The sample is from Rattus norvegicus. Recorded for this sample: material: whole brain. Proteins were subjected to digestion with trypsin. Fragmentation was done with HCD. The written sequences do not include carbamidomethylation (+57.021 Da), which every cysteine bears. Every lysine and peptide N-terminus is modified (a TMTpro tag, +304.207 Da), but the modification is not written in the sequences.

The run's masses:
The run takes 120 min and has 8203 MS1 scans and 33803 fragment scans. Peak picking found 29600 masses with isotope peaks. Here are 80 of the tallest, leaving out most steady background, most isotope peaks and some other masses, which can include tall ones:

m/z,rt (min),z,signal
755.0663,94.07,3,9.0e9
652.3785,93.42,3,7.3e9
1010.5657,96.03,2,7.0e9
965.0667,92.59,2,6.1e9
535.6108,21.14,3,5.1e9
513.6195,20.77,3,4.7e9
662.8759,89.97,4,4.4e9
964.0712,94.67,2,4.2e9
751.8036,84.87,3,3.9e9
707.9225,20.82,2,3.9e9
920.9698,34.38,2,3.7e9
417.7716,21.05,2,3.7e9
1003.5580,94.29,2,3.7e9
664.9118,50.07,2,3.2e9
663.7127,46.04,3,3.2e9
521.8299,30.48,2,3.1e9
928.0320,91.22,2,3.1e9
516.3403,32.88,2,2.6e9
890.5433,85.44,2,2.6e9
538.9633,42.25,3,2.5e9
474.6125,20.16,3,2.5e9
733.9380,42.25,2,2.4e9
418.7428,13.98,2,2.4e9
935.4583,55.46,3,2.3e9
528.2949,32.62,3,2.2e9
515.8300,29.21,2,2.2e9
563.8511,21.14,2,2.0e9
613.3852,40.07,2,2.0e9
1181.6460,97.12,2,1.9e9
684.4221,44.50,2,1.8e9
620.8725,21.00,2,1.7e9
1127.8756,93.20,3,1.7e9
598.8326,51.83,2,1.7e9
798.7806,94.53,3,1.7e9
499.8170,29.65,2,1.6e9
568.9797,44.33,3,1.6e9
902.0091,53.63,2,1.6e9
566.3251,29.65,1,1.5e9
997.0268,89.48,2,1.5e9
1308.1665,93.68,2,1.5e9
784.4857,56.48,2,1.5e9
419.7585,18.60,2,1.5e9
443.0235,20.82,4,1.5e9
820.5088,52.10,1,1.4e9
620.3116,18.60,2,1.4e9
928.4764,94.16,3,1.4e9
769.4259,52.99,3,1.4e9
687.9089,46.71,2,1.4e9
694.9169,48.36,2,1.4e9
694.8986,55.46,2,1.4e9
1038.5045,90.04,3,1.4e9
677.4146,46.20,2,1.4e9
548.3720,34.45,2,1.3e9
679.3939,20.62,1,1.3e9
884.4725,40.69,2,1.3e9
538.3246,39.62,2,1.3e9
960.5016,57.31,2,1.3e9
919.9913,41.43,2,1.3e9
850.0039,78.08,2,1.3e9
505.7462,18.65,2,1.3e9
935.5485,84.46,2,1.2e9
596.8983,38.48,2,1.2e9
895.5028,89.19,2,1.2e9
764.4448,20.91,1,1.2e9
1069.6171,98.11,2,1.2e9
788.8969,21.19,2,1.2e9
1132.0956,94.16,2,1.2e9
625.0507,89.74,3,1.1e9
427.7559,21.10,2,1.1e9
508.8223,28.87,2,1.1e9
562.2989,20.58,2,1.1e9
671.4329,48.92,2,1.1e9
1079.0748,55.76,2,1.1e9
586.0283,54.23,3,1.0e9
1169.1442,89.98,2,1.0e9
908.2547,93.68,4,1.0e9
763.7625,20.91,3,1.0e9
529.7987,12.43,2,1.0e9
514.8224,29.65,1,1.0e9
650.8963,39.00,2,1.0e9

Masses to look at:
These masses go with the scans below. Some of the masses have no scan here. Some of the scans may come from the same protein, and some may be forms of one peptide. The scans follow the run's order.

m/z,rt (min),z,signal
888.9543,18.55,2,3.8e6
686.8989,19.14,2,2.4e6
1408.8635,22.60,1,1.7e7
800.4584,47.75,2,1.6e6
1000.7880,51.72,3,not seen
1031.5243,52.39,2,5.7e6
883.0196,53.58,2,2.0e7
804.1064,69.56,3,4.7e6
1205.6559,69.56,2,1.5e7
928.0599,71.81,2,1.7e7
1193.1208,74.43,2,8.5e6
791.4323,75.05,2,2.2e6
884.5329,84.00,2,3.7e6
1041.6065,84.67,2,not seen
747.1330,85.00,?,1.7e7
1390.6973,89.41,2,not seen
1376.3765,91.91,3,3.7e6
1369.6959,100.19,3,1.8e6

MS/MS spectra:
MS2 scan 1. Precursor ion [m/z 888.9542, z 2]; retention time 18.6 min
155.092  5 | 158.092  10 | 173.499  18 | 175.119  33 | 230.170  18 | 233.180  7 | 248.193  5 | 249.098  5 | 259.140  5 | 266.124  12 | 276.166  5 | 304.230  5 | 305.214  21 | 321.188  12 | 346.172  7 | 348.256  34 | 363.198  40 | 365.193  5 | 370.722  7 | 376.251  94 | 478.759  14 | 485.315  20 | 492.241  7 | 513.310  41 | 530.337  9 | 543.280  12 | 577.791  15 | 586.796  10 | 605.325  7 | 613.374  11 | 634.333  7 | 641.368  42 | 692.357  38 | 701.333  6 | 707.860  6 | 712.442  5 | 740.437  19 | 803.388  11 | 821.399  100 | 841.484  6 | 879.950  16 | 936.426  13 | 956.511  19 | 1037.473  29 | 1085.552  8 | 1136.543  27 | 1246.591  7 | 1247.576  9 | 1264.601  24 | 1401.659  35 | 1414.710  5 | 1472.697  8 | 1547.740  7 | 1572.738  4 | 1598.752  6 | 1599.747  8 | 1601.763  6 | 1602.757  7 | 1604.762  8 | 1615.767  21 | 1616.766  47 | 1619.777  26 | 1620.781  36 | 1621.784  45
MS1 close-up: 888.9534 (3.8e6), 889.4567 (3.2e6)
Fragment annotation: [(175.12, "y1+ +R"), (276.17, "y2+ +T"), (363.20, "y3+ +S"), (492.24, "y4+ +E"), (605.33, "y5+ +L"), (692.36, "y6+ +S"), (821.40, "y7+ +E"), (936.43, "y8+ +D"), (1037.47, "y9+ +T"), (1136.54, "y10+ +V"), (1264.60, "y11+ +Q"), (1401.66, "y12+ +H"), (701.33, "y12++"), (376.25, "b1+ +A"), (513.31, "b2+ +H"), (641.37, "b3+ +Q"), (740.44, "b4+ +V"), (841.48, "b5+ +T"), (956.51, "b6+ +D"), (478.76, "b6++"), (1085.55, "b7+ +E"), (543.28, "b7++"), (586.80, "b8++ +S"), (1414.71, "b10+ +LE"), (707.86, "b10++"), (158.09, "y1-NH3+"), (259.14, "y2-NH3+"), (346.17, "y3-NH3+"), (803.39, "y7-H2O+"), (1246.59, "y11-H2O+"), (1247.58, "y11-NH3+"), (577.79, "b8-H2O++"), (634.33, "b9-H2O++"), (348.26, "a1+"), (485.32, "a2+"), (613.37, "a3+"), (712.44, "a4+"), (879.95, "p-H2O++"), (266.12, "int. HQ"), (365.19, "int. HQV"), (305.21, "intact tag")]
Putative peptide: AHQVTDESLESTR (99%)

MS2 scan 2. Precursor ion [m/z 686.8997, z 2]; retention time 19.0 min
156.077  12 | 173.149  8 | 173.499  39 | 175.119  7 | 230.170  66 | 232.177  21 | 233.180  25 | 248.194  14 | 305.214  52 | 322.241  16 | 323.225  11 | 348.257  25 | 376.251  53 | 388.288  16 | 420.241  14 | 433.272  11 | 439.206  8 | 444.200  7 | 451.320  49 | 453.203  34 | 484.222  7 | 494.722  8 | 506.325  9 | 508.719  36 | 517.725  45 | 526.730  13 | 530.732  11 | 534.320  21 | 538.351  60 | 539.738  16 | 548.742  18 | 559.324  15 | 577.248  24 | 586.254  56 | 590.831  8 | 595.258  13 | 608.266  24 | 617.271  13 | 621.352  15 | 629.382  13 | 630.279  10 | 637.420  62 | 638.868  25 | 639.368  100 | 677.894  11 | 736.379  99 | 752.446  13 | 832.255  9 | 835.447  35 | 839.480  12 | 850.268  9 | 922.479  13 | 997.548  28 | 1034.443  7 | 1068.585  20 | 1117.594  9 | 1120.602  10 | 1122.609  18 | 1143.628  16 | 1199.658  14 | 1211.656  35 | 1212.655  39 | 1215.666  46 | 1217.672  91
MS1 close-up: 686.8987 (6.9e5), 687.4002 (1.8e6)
Fragment annotation: [(451.32, "y1+ +K"), (538.35, "y2+ +S"), (637.42, "y3+ +V"), (752.45, "y4+ +D"), (839.48, "y5+ +S"), (420.24, "y5++"), (997.55, "y7+ +GT"), (376.25, "b1+ +A"), (433.27, "b2+ +G"), (534.32, "b3+ +T"), (621.35, "b4+ +S"), (736.38, "b5+ +D"), (835.45, "b6+ +V"), (922.48, "b7+ +S"), (348.26, "a1+"), (506.33, "a3+"), (677.89, "p-H2O++"), (305.21, "intact tag")]
Putative peptide: AGTSDVSK (99%)

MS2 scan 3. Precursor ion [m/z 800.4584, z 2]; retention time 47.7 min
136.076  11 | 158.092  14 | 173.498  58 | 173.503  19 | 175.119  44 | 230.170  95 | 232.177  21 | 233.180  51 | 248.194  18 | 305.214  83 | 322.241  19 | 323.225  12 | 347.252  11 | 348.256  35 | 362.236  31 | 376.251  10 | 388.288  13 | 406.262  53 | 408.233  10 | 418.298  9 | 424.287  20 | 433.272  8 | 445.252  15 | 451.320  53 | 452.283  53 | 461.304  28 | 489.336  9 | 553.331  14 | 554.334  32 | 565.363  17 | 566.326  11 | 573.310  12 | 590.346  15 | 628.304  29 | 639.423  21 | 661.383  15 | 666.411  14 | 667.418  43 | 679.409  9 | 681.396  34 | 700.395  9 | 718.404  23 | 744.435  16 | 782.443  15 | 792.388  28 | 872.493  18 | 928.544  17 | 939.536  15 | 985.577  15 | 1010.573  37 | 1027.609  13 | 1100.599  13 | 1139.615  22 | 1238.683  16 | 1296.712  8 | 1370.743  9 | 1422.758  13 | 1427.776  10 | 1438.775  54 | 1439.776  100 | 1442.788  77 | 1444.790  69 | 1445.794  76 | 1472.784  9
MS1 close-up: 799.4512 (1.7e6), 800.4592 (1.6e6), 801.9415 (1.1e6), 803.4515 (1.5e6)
Fragment annotation: [(175.12, "y1+ +R"), (445.25, "y5+"), (573.31, "y6+ +Q"), (939.54, "y10+"), (1010.57, "y11+ +A"), (1139.62, "y12+ +E"), (1238.68, "y13+ +V"), (362.24, "b1+ +G"), (461.30, "b2+ +V"), (590.35, "b3+ +E"), (661.38, "b4+ +A"), (718.40, "b5+ +G"), (928.54, "b7+ +PL"), (1027.61, "b8+ +V"), (158.09, "y1-NH3+"), (700.40, "b5-H2O+"), (305.21, "intact tag")]
Putative peptide: GVEAGPLVQGVGGR (99%)

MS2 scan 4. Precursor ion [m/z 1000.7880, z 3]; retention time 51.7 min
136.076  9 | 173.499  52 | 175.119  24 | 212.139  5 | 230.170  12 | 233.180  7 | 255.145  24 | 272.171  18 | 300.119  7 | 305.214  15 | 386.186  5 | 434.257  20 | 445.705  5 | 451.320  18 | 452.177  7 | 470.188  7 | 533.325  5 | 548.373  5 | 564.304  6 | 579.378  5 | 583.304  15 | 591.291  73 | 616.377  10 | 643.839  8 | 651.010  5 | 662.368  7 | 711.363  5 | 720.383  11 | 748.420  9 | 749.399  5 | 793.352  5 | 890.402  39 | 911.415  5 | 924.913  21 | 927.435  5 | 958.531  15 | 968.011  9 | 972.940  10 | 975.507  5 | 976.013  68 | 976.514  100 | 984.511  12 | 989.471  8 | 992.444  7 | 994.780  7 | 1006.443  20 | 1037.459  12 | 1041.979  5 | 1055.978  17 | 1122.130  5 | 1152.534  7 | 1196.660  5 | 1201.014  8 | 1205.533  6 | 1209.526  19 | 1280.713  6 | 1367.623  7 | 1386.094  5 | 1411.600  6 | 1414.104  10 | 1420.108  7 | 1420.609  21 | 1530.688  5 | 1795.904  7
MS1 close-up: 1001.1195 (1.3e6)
Fragment annotation: [(175.12, "y1+ +R"), (272.17, "y2+ +P"), (591.29, "y5+ +STM"), (793.35, "y7+ +SD"), (890.40, "y8+ +P"), (445.71, "y8++"), (989.47, "y9+ +V"), (1152.53, "y10+ +Y"), (1367.62, "y12+ +SQ"), (1530.69, "y13+ +Y"), (972.94, "y16++ +REE"), (1037.46, "y17++ +E"), (1209.53, "y20++ +QSE"), (583.30, "b2+ +YD"), (711.36, "b3+ +Q"), (927.44, "b5+ +SE"), (924.91, "b12++"), (1006.44, "b13++ +Y"), (1055.98, "b14++ +V"), (1205.53, "b17++ +PSD"), (255.15, "y2-NH3+"), (386.19, "y3-NH3+"), (1201.01, "y20-NH3++"), (994.78, "p-H2O+++"), (300.12, "int. PSD"), (136.08, "Y immonium"), (305.21, "intact tag")]
Putative peptide: YDQSEEREEYSQYVPSDSTMPR (99%)

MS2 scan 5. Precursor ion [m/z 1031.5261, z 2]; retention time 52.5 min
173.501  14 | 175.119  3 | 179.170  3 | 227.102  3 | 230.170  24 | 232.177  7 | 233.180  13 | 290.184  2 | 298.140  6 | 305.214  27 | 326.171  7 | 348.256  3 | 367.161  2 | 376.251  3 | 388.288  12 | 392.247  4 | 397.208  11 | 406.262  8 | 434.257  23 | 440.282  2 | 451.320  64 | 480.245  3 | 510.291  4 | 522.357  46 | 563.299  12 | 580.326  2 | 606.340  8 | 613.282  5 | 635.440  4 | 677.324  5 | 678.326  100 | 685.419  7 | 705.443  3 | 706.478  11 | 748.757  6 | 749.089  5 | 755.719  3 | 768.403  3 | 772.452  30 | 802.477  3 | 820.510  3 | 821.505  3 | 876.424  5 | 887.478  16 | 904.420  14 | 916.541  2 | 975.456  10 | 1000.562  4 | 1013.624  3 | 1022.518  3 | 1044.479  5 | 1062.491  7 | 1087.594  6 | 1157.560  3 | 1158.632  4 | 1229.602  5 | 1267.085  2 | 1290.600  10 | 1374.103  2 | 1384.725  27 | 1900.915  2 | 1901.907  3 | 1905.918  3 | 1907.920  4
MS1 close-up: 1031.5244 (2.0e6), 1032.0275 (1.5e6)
Fragment annotation: [(451.32, "y1+ +K"), (522.36, "y2+ +A"), (685.42, "y3+ +Y"), (772.45, "y4+ +S"), (887.48, "y5+ +D"), (1000.56, "y6+ +I"), (1087.59, "y7+ +S"), (1158.63, "y8+ +A"), (1384.73, "y10+ +PE"), (434.26, "b1+ +E"), (563.30, "b2+ +E"), (678.33, "b3+ +D"), (904.42, "b5+ +PE"), (975.46, "b6+ +A"), (1062.49, "b7+ +S"), (1290.60, "b9+ +ID"), (1044.48, "b7-H2O+"), (1157.56, "b8-H2O+"), (406.26, "a1+"), (876.42, "a5+"), (1022.52, "p-H2O++"), (227.10, "int. PE"), (298.14, "int. PEA"), (613.28, "int. PEASID"), (305.21, "intact tag")]
Putative peptide: EEDPEASIDSYAK (99%)

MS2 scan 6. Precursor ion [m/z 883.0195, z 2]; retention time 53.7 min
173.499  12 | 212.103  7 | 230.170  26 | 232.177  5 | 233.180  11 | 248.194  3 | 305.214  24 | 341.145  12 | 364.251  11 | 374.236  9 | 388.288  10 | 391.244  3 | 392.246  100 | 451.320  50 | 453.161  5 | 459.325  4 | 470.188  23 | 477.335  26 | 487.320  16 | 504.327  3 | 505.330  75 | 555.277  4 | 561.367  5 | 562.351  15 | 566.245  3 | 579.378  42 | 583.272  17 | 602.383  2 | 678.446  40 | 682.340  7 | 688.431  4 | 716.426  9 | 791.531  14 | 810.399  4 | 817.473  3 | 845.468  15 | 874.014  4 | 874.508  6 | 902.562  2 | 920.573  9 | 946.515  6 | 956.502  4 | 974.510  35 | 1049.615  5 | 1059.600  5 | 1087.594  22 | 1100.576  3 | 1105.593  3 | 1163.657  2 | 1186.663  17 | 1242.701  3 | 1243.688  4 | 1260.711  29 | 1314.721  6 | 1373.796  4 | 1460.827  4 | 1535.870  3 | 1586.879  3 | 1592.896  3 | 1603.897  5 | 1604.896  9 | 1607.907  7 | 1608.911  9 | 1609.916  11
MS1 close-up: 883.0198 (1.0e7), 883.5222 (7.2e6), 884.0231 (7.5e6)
Fragment annotation: [(451.32, "y1+ +K"), (579.38, "y2+ +Q"), (678.45, "y3+ +V"), (791.53, "y4+ +I"), (920.57, "y5+ +E"), (1049.62, "y6+ +E"), (1163.66, "y7+ +N"), (1260.71, "y8+ +P"), (1373.80, "y9+ +L"), (392.25, "b1+ +S"), (505.33, "b2+ +L"), (602.38, "b3+ +P"), (716.43, "b4+ +N"), (845.47, "b5+ +E"), (974.51, "b6+ +E"), (1087.59, "b7+ +I"), (1186.66, "b8+ +V"), (1314.72, "b9+ +Q"), (561.37, "y2-H2O+"), (562.35, "y2-NH3+"), (902.56, "y5-H2O+"), (1242.70, "y8-H2O+"), (1243.69, "y8-NH3+"), (487.32, "b2-H2O+"), (956.50, "b6-H2O+"), (364.25, "a1+"), (477.34, "a2+"), (688.43, "a4+"), (817.47, "a5+"), (946.52, "a6+"), (1059.60, "a7+"), (874.01, "p-H2O++"), (874.51, "p-NH3++"), (212.10, "int. PN"), (341.15, "int. PNE"), (470.19, "int. PNEE"), (583.27, "int. PNEEI"), (682.34, "int. PNEEIV"), (305.21, "intact tag")]
Putative peptide: SLPNEEIVQK (99%)

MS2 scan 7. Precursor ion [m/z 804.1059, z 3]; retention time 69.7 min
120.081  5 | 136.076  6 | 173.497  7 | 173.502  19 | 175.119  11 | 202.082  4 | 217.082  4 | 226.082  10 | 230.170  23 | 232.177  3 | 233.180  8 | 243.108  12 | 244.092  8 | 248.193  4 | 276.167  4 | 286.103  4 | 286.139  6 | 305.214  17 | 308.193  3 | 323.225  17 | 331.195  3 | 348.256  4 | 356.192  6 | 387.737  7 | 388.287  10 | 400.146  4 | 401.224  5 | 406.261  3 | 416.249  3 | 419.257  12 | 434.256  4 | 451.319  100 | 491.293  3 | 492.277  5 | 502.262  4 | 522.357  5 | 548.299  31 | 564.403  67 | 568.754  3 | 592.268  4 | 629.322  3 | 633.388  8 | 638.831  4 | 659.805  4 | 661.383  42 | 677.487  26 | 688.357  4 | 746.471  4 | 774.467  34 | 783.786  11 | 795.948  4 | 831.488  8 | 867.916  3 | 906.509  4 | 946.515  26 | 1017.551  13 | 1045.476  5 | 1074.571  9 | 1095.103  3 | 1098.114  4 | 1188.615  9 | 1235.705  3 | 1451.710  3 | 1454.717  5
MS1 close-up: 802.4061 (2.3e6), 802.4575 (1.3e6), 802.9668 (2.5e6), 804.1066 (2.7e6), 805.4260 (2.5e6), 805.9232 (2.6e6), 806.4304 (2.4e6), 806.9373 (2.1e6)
Fragment annotation: [(451.32, "y1+ +K"), (564.40, "y2+ +I"), (677.49, "y3+ +L"), (419.26, "b1+ +N"), (548.30, "b2+ +E"), (661.38, "b3+ +L"), (774.47, "b4+ +L"), (831.49, "b5+ +G"), (946.52, "b6+ +D"), (1017.55, "b7+ +A"), (1074.57, "b8+ +G"), (1188.62, "b9+ +N"), (633.39, "a3+"), (746.47, "a4+"), (202.08, "int. NS"), (217.08, "int. SE"), (226.08, "int. EN-H2O"), (243.11, "int. NQ"), (244.09, "int. EN"), (286.14, "int. LGD"), (356.19, "int. NQL"), (305.21, "intact tag")]
Putative peptide: NELLGDAGNSSENQLIK (99%)

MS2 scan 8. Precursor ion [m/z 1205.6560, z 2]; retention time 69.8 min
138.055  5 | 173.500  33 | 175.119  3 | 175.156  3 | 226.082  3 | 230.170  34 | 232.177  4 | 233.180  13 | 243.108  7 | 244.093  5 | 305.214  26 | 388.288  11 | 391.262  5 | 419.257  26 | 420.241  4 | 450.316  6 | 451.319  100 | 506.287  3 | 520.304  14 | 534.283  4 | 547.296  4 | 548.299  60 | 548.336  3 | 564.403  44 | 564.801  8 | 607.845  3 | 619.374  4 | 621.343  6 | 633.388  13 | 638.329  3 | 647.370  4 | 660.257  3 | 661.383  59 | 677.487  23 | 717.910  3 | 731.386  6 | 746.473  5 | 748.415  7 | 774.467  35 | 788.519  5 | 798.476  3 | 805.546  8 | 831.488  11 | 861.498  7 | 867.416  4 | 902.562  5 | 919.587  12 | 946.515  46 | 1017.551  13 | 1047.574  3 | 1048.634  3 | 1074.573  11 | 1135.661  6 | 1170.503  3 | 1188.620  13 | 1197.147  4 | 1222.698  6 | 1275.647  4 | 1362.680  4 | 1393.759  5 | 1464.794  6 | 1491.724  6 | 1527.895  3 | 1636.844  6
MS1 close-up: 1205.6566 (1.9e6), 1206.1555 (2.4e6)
Same neutral mass as scan 7, at another charge and at about the same time. The peaks in common include scan 7's b5+, b6+, b7+, b8+, b9+, y1+, y2+ and y3+.
Fragment annotation: [(451.32, "y1+ +K"), (564.40, "y2+ +I"), (677.49, "y3+ +L"), (805.55, "y4+ +Q"), (919.59, "y5+ +N"), (1048.63, "y6+ +E"), (1135.66, "y7+ +S"), (1222.70, "y8+ +S"), (1393.76, "y10+ +GN"), (1464.79, "y11+ +A"), (1636.84, "y13+ +GD"), (419.26, "b1+ +N"), (548.30, "b2+ +E"), (661.38, "b3+ +L"), (774.47, "b4+ +L"), (831.49, "b5+ +G"), (946.52, "b6+ +D"), (1017.55, "b7+ +A"), (1074.57, "b8+ +G"), (1188.62, "b9+ +N"), (1275.65, "b10+ +S"), (1362.68, "b11+ +S"), (1491.72, "b12+ +E"), (788.52, "y4-NH3+"), (902.56, "y5-NH3+"), (391.26, "a1+"), (520.30, "a2+"), (633.39, "a3+"), (746.47, "a4+"), (1197.15, "p-NH3++"), (226.08, "int. EN-H2O"), (243.11, "int. NQ"), (244.09, "int. EN"), (305.21, "intact tag")]
Putative peptide: NELLGDAGNSSENQLIK (99%)

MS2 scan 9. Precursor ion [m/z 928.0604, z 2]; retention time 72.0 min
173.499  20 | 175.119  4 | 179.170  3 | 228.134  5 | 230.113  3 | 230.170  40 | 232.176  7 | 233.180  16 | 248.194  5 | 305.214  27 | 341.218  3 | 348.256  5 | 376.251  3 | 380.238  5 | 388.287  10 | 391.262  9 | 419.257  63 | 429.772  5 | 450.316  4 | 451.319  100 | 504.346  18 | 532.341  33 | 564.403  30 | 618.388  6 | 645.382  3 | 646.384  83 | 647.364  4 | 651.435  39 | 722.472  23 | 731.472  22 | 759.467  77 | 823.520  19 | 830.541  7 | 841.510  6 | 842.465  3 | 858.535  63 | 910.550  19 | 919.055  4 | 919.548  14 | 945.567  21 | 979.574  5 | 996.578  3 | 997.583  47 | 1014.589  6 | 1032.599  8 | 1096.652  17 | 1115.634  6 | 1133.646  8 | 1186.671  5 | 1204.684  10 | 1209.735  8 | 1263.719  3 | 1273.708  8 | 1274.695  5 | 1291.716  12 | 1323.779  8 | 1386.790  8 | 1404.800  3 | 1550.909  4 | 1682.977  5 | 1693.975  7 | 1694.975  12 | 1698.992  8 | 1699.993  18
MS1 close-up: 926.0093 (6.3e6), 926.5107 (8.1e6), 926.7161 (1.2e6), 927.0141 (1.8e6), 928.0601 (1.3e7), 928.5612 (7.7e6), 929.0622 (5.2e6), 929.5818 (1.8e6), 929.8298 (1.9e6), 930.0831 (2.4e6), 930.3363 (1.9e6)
Fragment annotation: [(451.32, "y1+ +K"), (564.40, "y2+ +I"), (651.44, "y3+ +S"), (722.47, "y4+ +A"), (823.52, "y5+ +T"), (910.55, "y6+ +S"), (997.58, "y7+ +S"), (1096.65, "y8+ +V"), (1209.74, "y9+ +L"), (1323.78, "y10+ +N"), (419.26, "b1+ +N"), (532.34, "b2+ +L"), (646.38, "b3+ +N"), (759.47, "b4+ +L"), (858.54, "b5+ +V"), (945.57, "b6+ +S"), (1032.60, "b7+ +S"), (1133.65, "b8+ +T"), (1204.68, "b9+ +A"), (1291.72, "b10+ +S"), (1404.80, "b11+ +I"), (979.57, "y7-H2O+"), (841.51, "b5-NH3+"), (1014.59, "b7-H2O+"), (1115.63, "b8-H2O+"), (1186.67, "b9-H2O+"), (1273.71, "b10-H2O+"), (1274.70, "b10-NH3+"), (1386.79, "b11-H2O+"), (391.26, "a1+"), (504.35, "a2+"), (618.39, "a3+"), (731.47, "a4+"), (830.54, "a5+"), (1263.72, "a10+"), (919.06, "p-H2O++"), (919.55, "p-NH3++"), (228.13, "int. LN"), (341.22, "int. LNL"), (305.21, "intact tag")]
Putative peptide: NLNLVSSTASIK (99%)

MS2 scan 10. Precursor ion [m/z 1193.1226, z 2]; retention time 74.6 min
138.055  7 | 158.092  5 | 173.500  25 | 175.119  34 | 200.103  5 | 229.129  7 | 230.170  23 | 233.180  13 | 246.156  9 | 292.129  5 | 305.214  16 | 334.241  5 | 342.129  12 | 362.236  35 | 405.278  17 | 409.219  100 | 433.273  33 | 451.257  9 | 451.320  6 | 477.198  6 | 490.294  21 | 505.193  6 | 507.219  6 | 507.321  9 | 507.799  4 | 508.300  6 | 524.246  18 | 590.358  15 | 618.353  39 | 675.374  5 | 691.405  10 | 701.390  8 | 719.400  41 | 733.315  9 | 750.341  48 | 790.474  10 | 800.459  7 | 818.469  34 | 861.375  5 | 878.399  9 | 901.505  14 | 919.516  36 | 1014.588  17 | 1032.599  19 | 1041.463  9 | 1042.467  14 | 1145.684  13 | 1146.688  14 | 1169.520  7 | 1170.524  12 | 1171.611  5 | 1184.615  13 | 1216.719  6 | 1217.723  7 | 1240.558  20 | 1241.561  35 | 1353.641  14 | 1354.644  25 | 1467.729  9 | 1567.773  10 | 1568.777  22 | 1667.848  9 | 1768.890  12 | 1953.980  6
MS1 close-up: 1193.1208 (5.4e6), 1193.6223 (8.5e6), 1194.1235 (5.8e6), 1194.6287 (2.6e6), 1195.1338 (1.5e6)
Fragment annotation: [(175.12, "y1+ +R"), (246.16, "y2+ +A"), (409.22, "y3+ +Y"), (524.25, "y4+ +D"), (750.34, "y6+ +PE"), (878.40, "y7+ +Q"), (1041.46, "y8+ +Y"), (1169.52, "y9+ +Q"), (1240.56, "y10+ +A"), (1353.64, "y11+ +I"), (1567.77, "y13+ +TI"), (362.24, "b1+ +G"), (433.27, "b2+ +A"), (490.29, "b3+ +G"), (618.35, "b4+ +Q"), (719.40, "b5+ +T"), (818.47, "b6+ +V"), (919.52, "b7+ +T"), (1032.60, "b8+ +I"), (1145.68, "b9+ +I"), (1216.72, "b10+ +A"), (158.09, "y1-NH3+"), (229.13, "y2-NH3+"), (507.22, "y4-NH3+"), (733.32, "y6-NH3+"), (861.38, "y7-NH3+"), (701.39, "b5-H2O+"), (800.46, "b6-H2O+"), (901.51, "b7-H2O+"), (1014.59, "b8-H2O+"), (334.24, "a1+"), (405.28, "a2+"), (590.36, "a4+"), (691.41, "a5+"), (790.47, "a6+"), (1184.62, "p-NH3++"), (200.10, "int. AQ"), (292.13, "int. QY"), (342.13, "int. PED"), (505.19, "int. PEDY"), (305.21, "intact tag"), (1146.69, "b9+ isotope"), (1217.72, "b10+ isotope")]
Putative peptide: GAGQTVTIIAQYQPEDYAR (99%)

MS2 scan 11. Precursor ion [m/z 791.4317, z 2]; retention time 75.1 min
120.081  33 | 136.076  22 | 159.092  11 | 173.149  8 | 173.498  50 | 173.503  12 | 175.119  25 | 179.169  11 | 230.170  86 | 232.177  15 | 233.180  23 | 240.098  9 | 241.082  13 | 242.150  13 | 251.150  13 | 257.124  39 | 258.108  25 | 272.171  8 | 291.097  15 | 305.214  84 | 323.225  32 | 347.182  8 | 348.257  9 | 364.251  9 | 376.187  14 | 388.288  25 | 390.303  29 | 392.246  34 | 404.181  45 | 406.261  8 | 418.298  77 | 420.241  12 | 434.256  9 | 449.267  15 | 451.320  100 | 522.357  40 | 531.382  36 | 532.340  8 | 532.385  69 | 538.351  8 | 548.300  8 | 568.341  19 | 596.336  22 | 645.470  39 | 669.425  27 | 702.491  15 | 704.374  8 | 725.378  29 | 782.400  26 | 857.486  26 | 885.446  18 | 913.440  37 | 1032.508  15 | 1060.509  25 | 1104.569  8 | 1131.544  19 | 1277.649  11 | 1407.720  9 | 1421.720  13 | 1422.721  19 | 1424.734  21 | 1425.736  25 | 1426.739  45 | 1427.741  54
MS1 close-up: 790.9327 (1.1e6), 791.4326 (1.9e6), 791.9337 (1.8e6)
Fragment annotation: [(451.32, "y1+ +K"), (522.36, "y2+ +A"), (669.43, "y3+ +F"), (857.49, "y5+ +GM"), (392.25, "b1+ +S"), (449.27, "b2+ +G"), (596.34, "b3+ +F"), (725.38, "b4+ +E"), (782.40, "b5+ +G"), (913.44, "b6+ +M"), (1060.51, "b7+ +F"), (1131.54, "b8+ +A"), (364.25, "a1+"), (568.34, "a3+"), (885.45, "a6+"), (1032.51, "a7+"), (120.08, "F immonium"), (305.21, "intact tag")]
Putative peptide: SGFEGMFAK (99%)

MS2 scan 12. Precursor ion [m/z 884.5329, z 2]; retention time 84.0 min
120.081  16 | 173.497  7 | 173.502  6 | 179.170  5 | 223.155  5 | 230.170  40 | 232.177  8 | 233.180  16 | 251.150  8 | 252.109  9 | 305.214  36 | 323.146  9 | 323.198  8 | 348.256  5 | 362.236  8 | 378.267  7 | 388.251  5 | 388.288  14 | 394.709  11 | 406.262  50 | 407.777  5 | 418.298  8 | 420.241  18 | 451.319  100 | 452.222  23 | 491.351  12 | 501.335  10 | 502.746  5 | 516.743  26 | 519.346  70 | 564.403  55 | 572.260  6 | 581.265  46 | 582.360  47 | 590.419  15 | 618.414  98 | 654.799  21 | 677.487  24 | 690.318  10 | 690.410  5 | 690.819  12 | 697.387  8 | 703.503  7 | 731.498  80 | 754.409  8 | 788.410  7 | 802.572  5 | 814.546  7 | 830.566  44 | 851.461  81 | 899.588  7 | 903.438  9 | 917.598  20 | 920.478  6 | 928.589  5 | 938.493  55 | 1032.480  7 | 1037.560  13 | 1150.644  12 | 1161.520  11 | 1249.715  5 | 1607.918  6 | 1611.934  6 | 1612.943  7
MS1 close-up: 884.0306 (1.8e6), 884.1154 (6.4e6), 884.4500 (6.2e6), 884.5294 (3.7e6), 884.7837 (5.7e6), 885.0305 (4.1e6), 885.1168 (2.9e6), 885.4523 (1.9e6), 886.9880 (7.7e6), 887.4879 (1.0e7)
Fragment annotation: [(451.32, "y1+ +K"), (582.36, "y2+ +M"), (697.39, "y3+ +D"), (754.41, "y4+ +G"), (851.46, "y5+ +P"), (938.49, "y6+ +S"), (1037.56, "y7+ +V"), (1150.64, "y8+ +L"), (1249.72, "y9+ +V"), (406.26, "b1+ +T"), (519.35, "b2+ +L"), (618.41, "b3+ +V"), (731.50, "b4+ +L"), (830.57, "b5+ +V"), (917.60, "b6+ +S"), (920.48, "y6-H2O+"), (501.34, "b2-H2O+"), (899.59, "b6-H2O+"), (378.27, "a1+"), (491.35, "a2+"), (590.42, "a3+"), (703.50, "a4+"), (802.57, "a5+"), (305.21, "intact tag")]
Putative peptide: TLVLVSPGDMK (99%)

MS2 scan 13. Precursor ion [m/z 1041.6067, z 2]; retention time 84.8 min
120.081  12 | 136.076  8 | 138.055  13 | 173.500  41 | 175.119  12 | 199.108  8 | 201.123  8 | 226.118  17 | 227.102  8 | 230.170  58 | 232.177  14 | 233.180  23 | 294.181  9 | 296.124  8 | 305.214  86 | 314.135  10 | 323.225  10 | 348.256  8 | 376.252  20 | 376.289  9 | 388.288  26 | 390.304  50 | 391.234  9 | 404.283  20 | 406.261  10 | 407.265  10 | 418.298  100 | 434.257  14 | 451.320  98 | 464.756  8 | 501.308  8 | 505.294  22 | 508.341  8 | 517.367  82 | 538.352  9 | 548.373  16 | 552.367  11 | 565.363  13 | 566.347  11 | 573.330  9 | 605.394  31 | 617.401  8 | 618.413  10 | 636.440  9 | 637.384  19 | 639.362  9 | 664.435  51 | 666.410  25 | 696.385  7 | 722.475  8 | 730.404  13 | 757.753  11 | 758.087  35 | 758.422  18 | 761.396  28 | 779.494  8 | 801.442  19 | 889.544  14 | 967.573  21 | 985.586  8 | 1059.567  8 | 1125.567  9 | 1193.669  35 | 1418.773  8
Fragment annotation: [(451.32, "y1+ +K"), (565.36, "y2+ +N"), (666.41, "y3+ +T"), (779.49, "y4+ +L"), (967.57, "y6+ +ST"), (1193.67, "y8+ +PE"), (1418.77, "y10+ +PQ"), (418.30, "b1+ +I"), (517.37, "b2+ +V"), (664.44, "b3+ +F"), (889.54, "b5+ +PQ"), (390.30, "a1+"), (636.44, "a3+"), (296.12, "int. PES-H2O"), (314.14, "int. PES"), (120.08, "F immonium"), (305.21, "intact tag")]
Putative peptide: IVFPQPESTLTNK (99%)

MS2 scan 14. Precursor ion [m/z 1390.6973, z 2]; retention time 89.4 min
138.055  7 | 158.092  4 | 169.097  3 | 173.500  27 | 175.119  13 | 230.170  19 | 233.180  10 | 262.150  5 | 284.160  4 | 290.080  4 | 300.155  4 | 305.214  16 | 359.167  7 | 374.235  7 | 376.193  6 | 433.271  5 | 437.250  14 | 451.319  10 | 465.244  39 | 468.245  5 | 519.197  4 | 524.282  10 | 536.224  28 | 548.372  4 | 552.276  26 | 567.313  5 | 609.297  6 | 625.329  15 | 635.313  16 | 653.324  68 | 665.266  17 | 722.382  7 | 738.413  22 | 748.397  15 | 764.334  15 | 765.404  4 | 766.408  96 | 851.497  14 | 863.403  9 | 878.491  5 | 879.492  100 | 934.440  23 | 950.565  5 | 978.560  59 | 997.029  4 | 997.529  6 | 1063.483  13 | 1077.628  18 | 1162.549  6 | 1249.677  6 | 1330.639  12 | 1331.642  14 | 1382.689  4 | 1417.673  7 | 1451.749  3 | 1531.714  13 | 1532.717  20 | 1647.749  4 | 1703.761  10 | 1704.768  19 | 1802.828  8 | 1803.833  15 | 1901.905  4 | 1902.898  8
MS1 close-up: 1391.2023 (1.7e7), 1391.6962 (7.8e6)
Fragment annotation: [(175.12, "y1+ +R"), (262.15, "y2+ +S"), (376.19, "y3+ +N"), (536.22, "y4+ +C"), (665.27, "y5+ +E"), (764.33, "y6+ +V"), (863.40, "y7+ +V"), (934.44, "y8+ +A"), (1063.48, "y9+ +E"), (1162.55, "y10+ +V"), (1330.64, "y12+ +PA"), (1417.67, "y13+ +S"), (1531.71, "y14+ +N"), (1703.76, "y16+ +GD"), (1802.83, "y17+ +V"), (1901.91, "y18+ +V"), (465.24, "b1+ +C"), (552.28, "b2+ +S"), (653.32, "b3+ +T"), (766.41, "b4+ +L"), (879.49, "b5+ +L"), (978.56, "b6+ +V"), (1077.63, "b7+ +V"), (1249.68, "b9+ +GD"), (158.09, "y1-NH3+"), (359.17, "y3-NH3+"), (519.20, "y4-NH3+"), (635.31, "b3-H2O+"), (748.40, "b4-H2O+"), (437.25, "a1+"), (524.28, "a2+"), (625.33, "a3+"), (738.41, "a4+"), (851.50, "a5+"), (950.57, "a6+"), (169.10, "int. PA"), (290.08, "int. EC"), (300.16, "int. AVE"), (468.25, "int. PAVEA"), (567.31, "int. PAVEAV"), (305.21, "intact tag"), (1331.64, "y12+ isotope"), (1532.72, "y14+ isotope"), (1704.77, "y16+ isotope"), (1803.83, "y17+ isotope"), (1902.90, "y18+ isotope")]
Putative peptide: CSTLLVVGDNSPAVEAVVECNSR (99%)

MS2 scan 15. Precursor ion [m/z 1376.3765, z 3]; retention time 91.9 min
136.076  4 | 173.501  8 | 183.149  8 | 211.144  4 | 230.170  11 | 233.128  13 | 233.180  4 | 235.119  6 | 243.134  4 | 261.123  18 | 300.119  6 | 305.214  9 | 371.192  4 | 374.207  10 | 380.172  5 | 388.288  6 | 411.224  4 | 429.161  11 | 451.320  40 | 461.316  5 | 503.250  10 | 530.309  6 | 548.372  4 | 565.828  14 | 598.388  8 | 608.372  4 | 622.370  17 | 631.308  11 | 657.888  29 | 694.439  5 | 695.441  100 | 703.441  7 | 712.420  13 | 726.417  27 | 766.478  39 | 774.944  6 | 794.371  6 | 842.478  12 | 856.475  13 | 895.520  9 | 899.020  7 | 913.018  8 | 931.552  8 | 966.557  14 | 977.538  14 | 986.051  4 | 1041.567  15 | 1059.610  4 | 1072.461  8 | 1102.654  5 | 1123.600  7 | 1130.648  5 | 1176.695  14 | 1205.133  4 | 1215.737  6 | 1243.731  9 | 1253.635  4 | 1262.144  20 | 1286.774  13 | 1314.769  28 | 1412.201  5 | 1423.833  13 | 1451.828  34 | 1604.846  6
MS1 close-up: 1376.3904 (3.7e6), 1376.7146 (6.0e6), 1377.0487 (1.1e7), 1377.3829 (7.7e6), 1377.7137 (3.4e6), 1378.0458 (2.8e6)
Fragment annotation: [(451.32, "y1+ +K"), (598.39, "y2+ +F"), (695.44, "y3+ +P"), (766.48, "y4+ +A"), (895.52, "y5+ +E"), (966.56, "y6+ +A"), (1176.70, "y8+ +PI"), (1604.85, "y12+"), (461.32, "b1+ +R"), (703.44, "b3+ +IE"), (931.55, "b5+ +VE"), (1059.61, "b6+ +Q"), (530.31, "b6++"), (1130.65, "b7+ +A"), (565.83, "b7++"), (1243.73, "b8+ +L"), (622.37, "b8++"), (1314.77, "b9+ +A"), (657.89, "b9++"), (1451.83, "b10+ +H"), (726.42, "b10++"), (774.94, "b11++ +P"), (856.48, "b12++ +Y"), (913.02, "b13++ +L"), (977.54, "b14++ +E"), (1041.57, "b15++ +Q"), (1262.14, "b18++ +YYD"), (1253.64, "b18-NH3++"), (1102.65, "a7+"), (1215.74, "a8+"), (1286.77, "a9+"), (1423.83, "a10+"), (183.15, "int. PI-CO"), (211.14, "int. PI"), (233.13, "int. PY-CO"), (235.12, "int. HP"), (243.13, "int. IE"), (261.12, "int. PY"), (300.12, "int. DPS"), (371.19, "int. LEQ"), (374.21, "int. PYL"), (411.22, "int. EPIA"), (429.16, "int. PSDE"), (503.25, "int. PYLE"), (631.31, "int. PYLEQ"), (794.37, "int. PYLEQY"), (136.08, "Y immonium"), (305.21, "intact tag")]
Putative peptide: RIEVEQALAHPYLEQYYDPSDEPIAEAPFK (99%)

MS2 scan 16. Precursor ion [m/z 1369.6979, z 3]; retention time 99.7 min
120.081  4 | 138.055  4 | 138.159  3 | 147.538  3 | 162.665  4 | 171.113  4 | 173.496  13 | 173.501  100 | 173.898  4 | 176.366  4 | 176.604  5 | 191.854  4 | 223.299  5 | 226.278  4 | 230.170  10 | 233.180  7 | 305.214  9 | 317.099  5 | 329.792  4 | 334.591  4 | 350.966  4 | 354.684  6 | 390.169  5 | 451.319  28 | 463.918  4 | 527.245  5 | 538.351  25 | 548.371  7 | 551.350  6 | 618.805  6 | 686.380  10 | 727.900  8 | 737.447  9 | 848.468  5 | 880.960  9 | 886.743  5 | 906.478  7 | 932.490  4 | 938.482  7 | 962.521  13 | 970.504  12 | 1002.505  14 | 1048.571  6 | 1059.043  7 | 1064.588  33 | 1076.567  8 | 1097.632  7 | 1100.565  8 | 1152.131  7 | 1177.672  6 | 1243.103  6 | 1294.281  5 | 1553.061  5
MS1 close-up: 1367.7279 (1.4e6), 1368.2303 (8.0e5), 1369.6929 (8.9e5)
Fragment annotation: [(451.32, "y1+ +K"), (538.35, "y2+ +S"), (737.45, "y4+ +AQ"), (1064.59, "y7+ +PTE"), (1177.67, "y8+ +L"), (962.52, "b6+"), (1076.57, "b7+ +N"), (686.38, "b10++ +PVV"), (880.96, "b13++ +M[Oxidation]LE"), (1002.51, "b15++ +NE"), (1059.04, "b16++ +L"), (548.37, "a3+"), (1048.57, "a7+"), (390.17, "int. M[Oxidation]LE"), (527.25, "int. PTEAQ"), (120.08, "F immonium"), (305.21, "intact tag")]
Putative peptide: SAIRDDNPVVM[Oxidation]LENELM[Oxidation]YGVAFELPTEAQSK (90%)

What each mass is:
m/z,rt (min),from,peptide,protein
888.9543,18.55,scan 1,AHQVTDESLESTR,Snap23
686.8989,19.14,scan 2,AGTSDVSK,Ranbp2
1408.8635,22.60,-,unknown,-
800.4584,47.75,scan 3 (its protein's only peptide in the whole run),GVEAGPLVQGVGGR,Usp43 (rests on one peptide)
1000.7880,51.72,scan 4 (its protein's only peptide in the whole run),YDQSEEREEYSQYVPSDSTMPR,Rims2 (rests on one peptide)
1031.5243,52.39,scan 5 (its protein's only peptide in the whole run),EEDPEASIDSYAK,Cpt1a (rests on one peptide)
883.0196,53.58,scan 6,SLPNEEIVQK,Son
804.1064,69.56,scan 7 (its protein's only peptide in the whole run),NELLGDAGNSSENQLIK,Vti1a (rests on one peptide)
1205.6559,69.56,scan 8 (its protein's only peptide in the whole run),NELLGDAGNSSENQLIK,Vti1a (rests on one peptide)
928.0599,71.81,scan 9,NLNLVSSTASIK,Arhgap35
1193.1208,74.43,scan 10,GAGQTVTIIAQYQPEDYAR,Dlg2
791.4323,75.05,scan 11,SGFEGMFAK,Ranbp2
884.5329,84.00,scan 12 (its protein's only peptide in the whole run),TLVLVSPGDMK,Ttbk1 (rests on one peptide)
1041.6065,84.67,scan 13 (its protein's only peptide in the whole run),IVFPQPESTLTNK,Phf20l1 (rests on one peptide)
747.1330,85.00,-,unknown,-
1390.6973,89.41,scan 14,CSTLLVVGDNSPAVEAVVECNSR,Ndrg3
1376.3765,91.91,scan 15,RIEVEQALAHPYLEQYYDPSDEPIAEAPFK,Mapk1
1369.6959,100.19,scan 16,SAIRDDNPVVM[Oxidation]LENELM[Oxidation]YGVAFELPTEAQSK,Pdhb

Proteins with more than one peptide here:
- Scans 2 and 11: 2 peptides of E3 SUMO-protein ligase RanBP2 (Ranbp2, A0A8I5YC36). These scans cover residues 1513-1520 and 1587-1595 of its 3114 residues.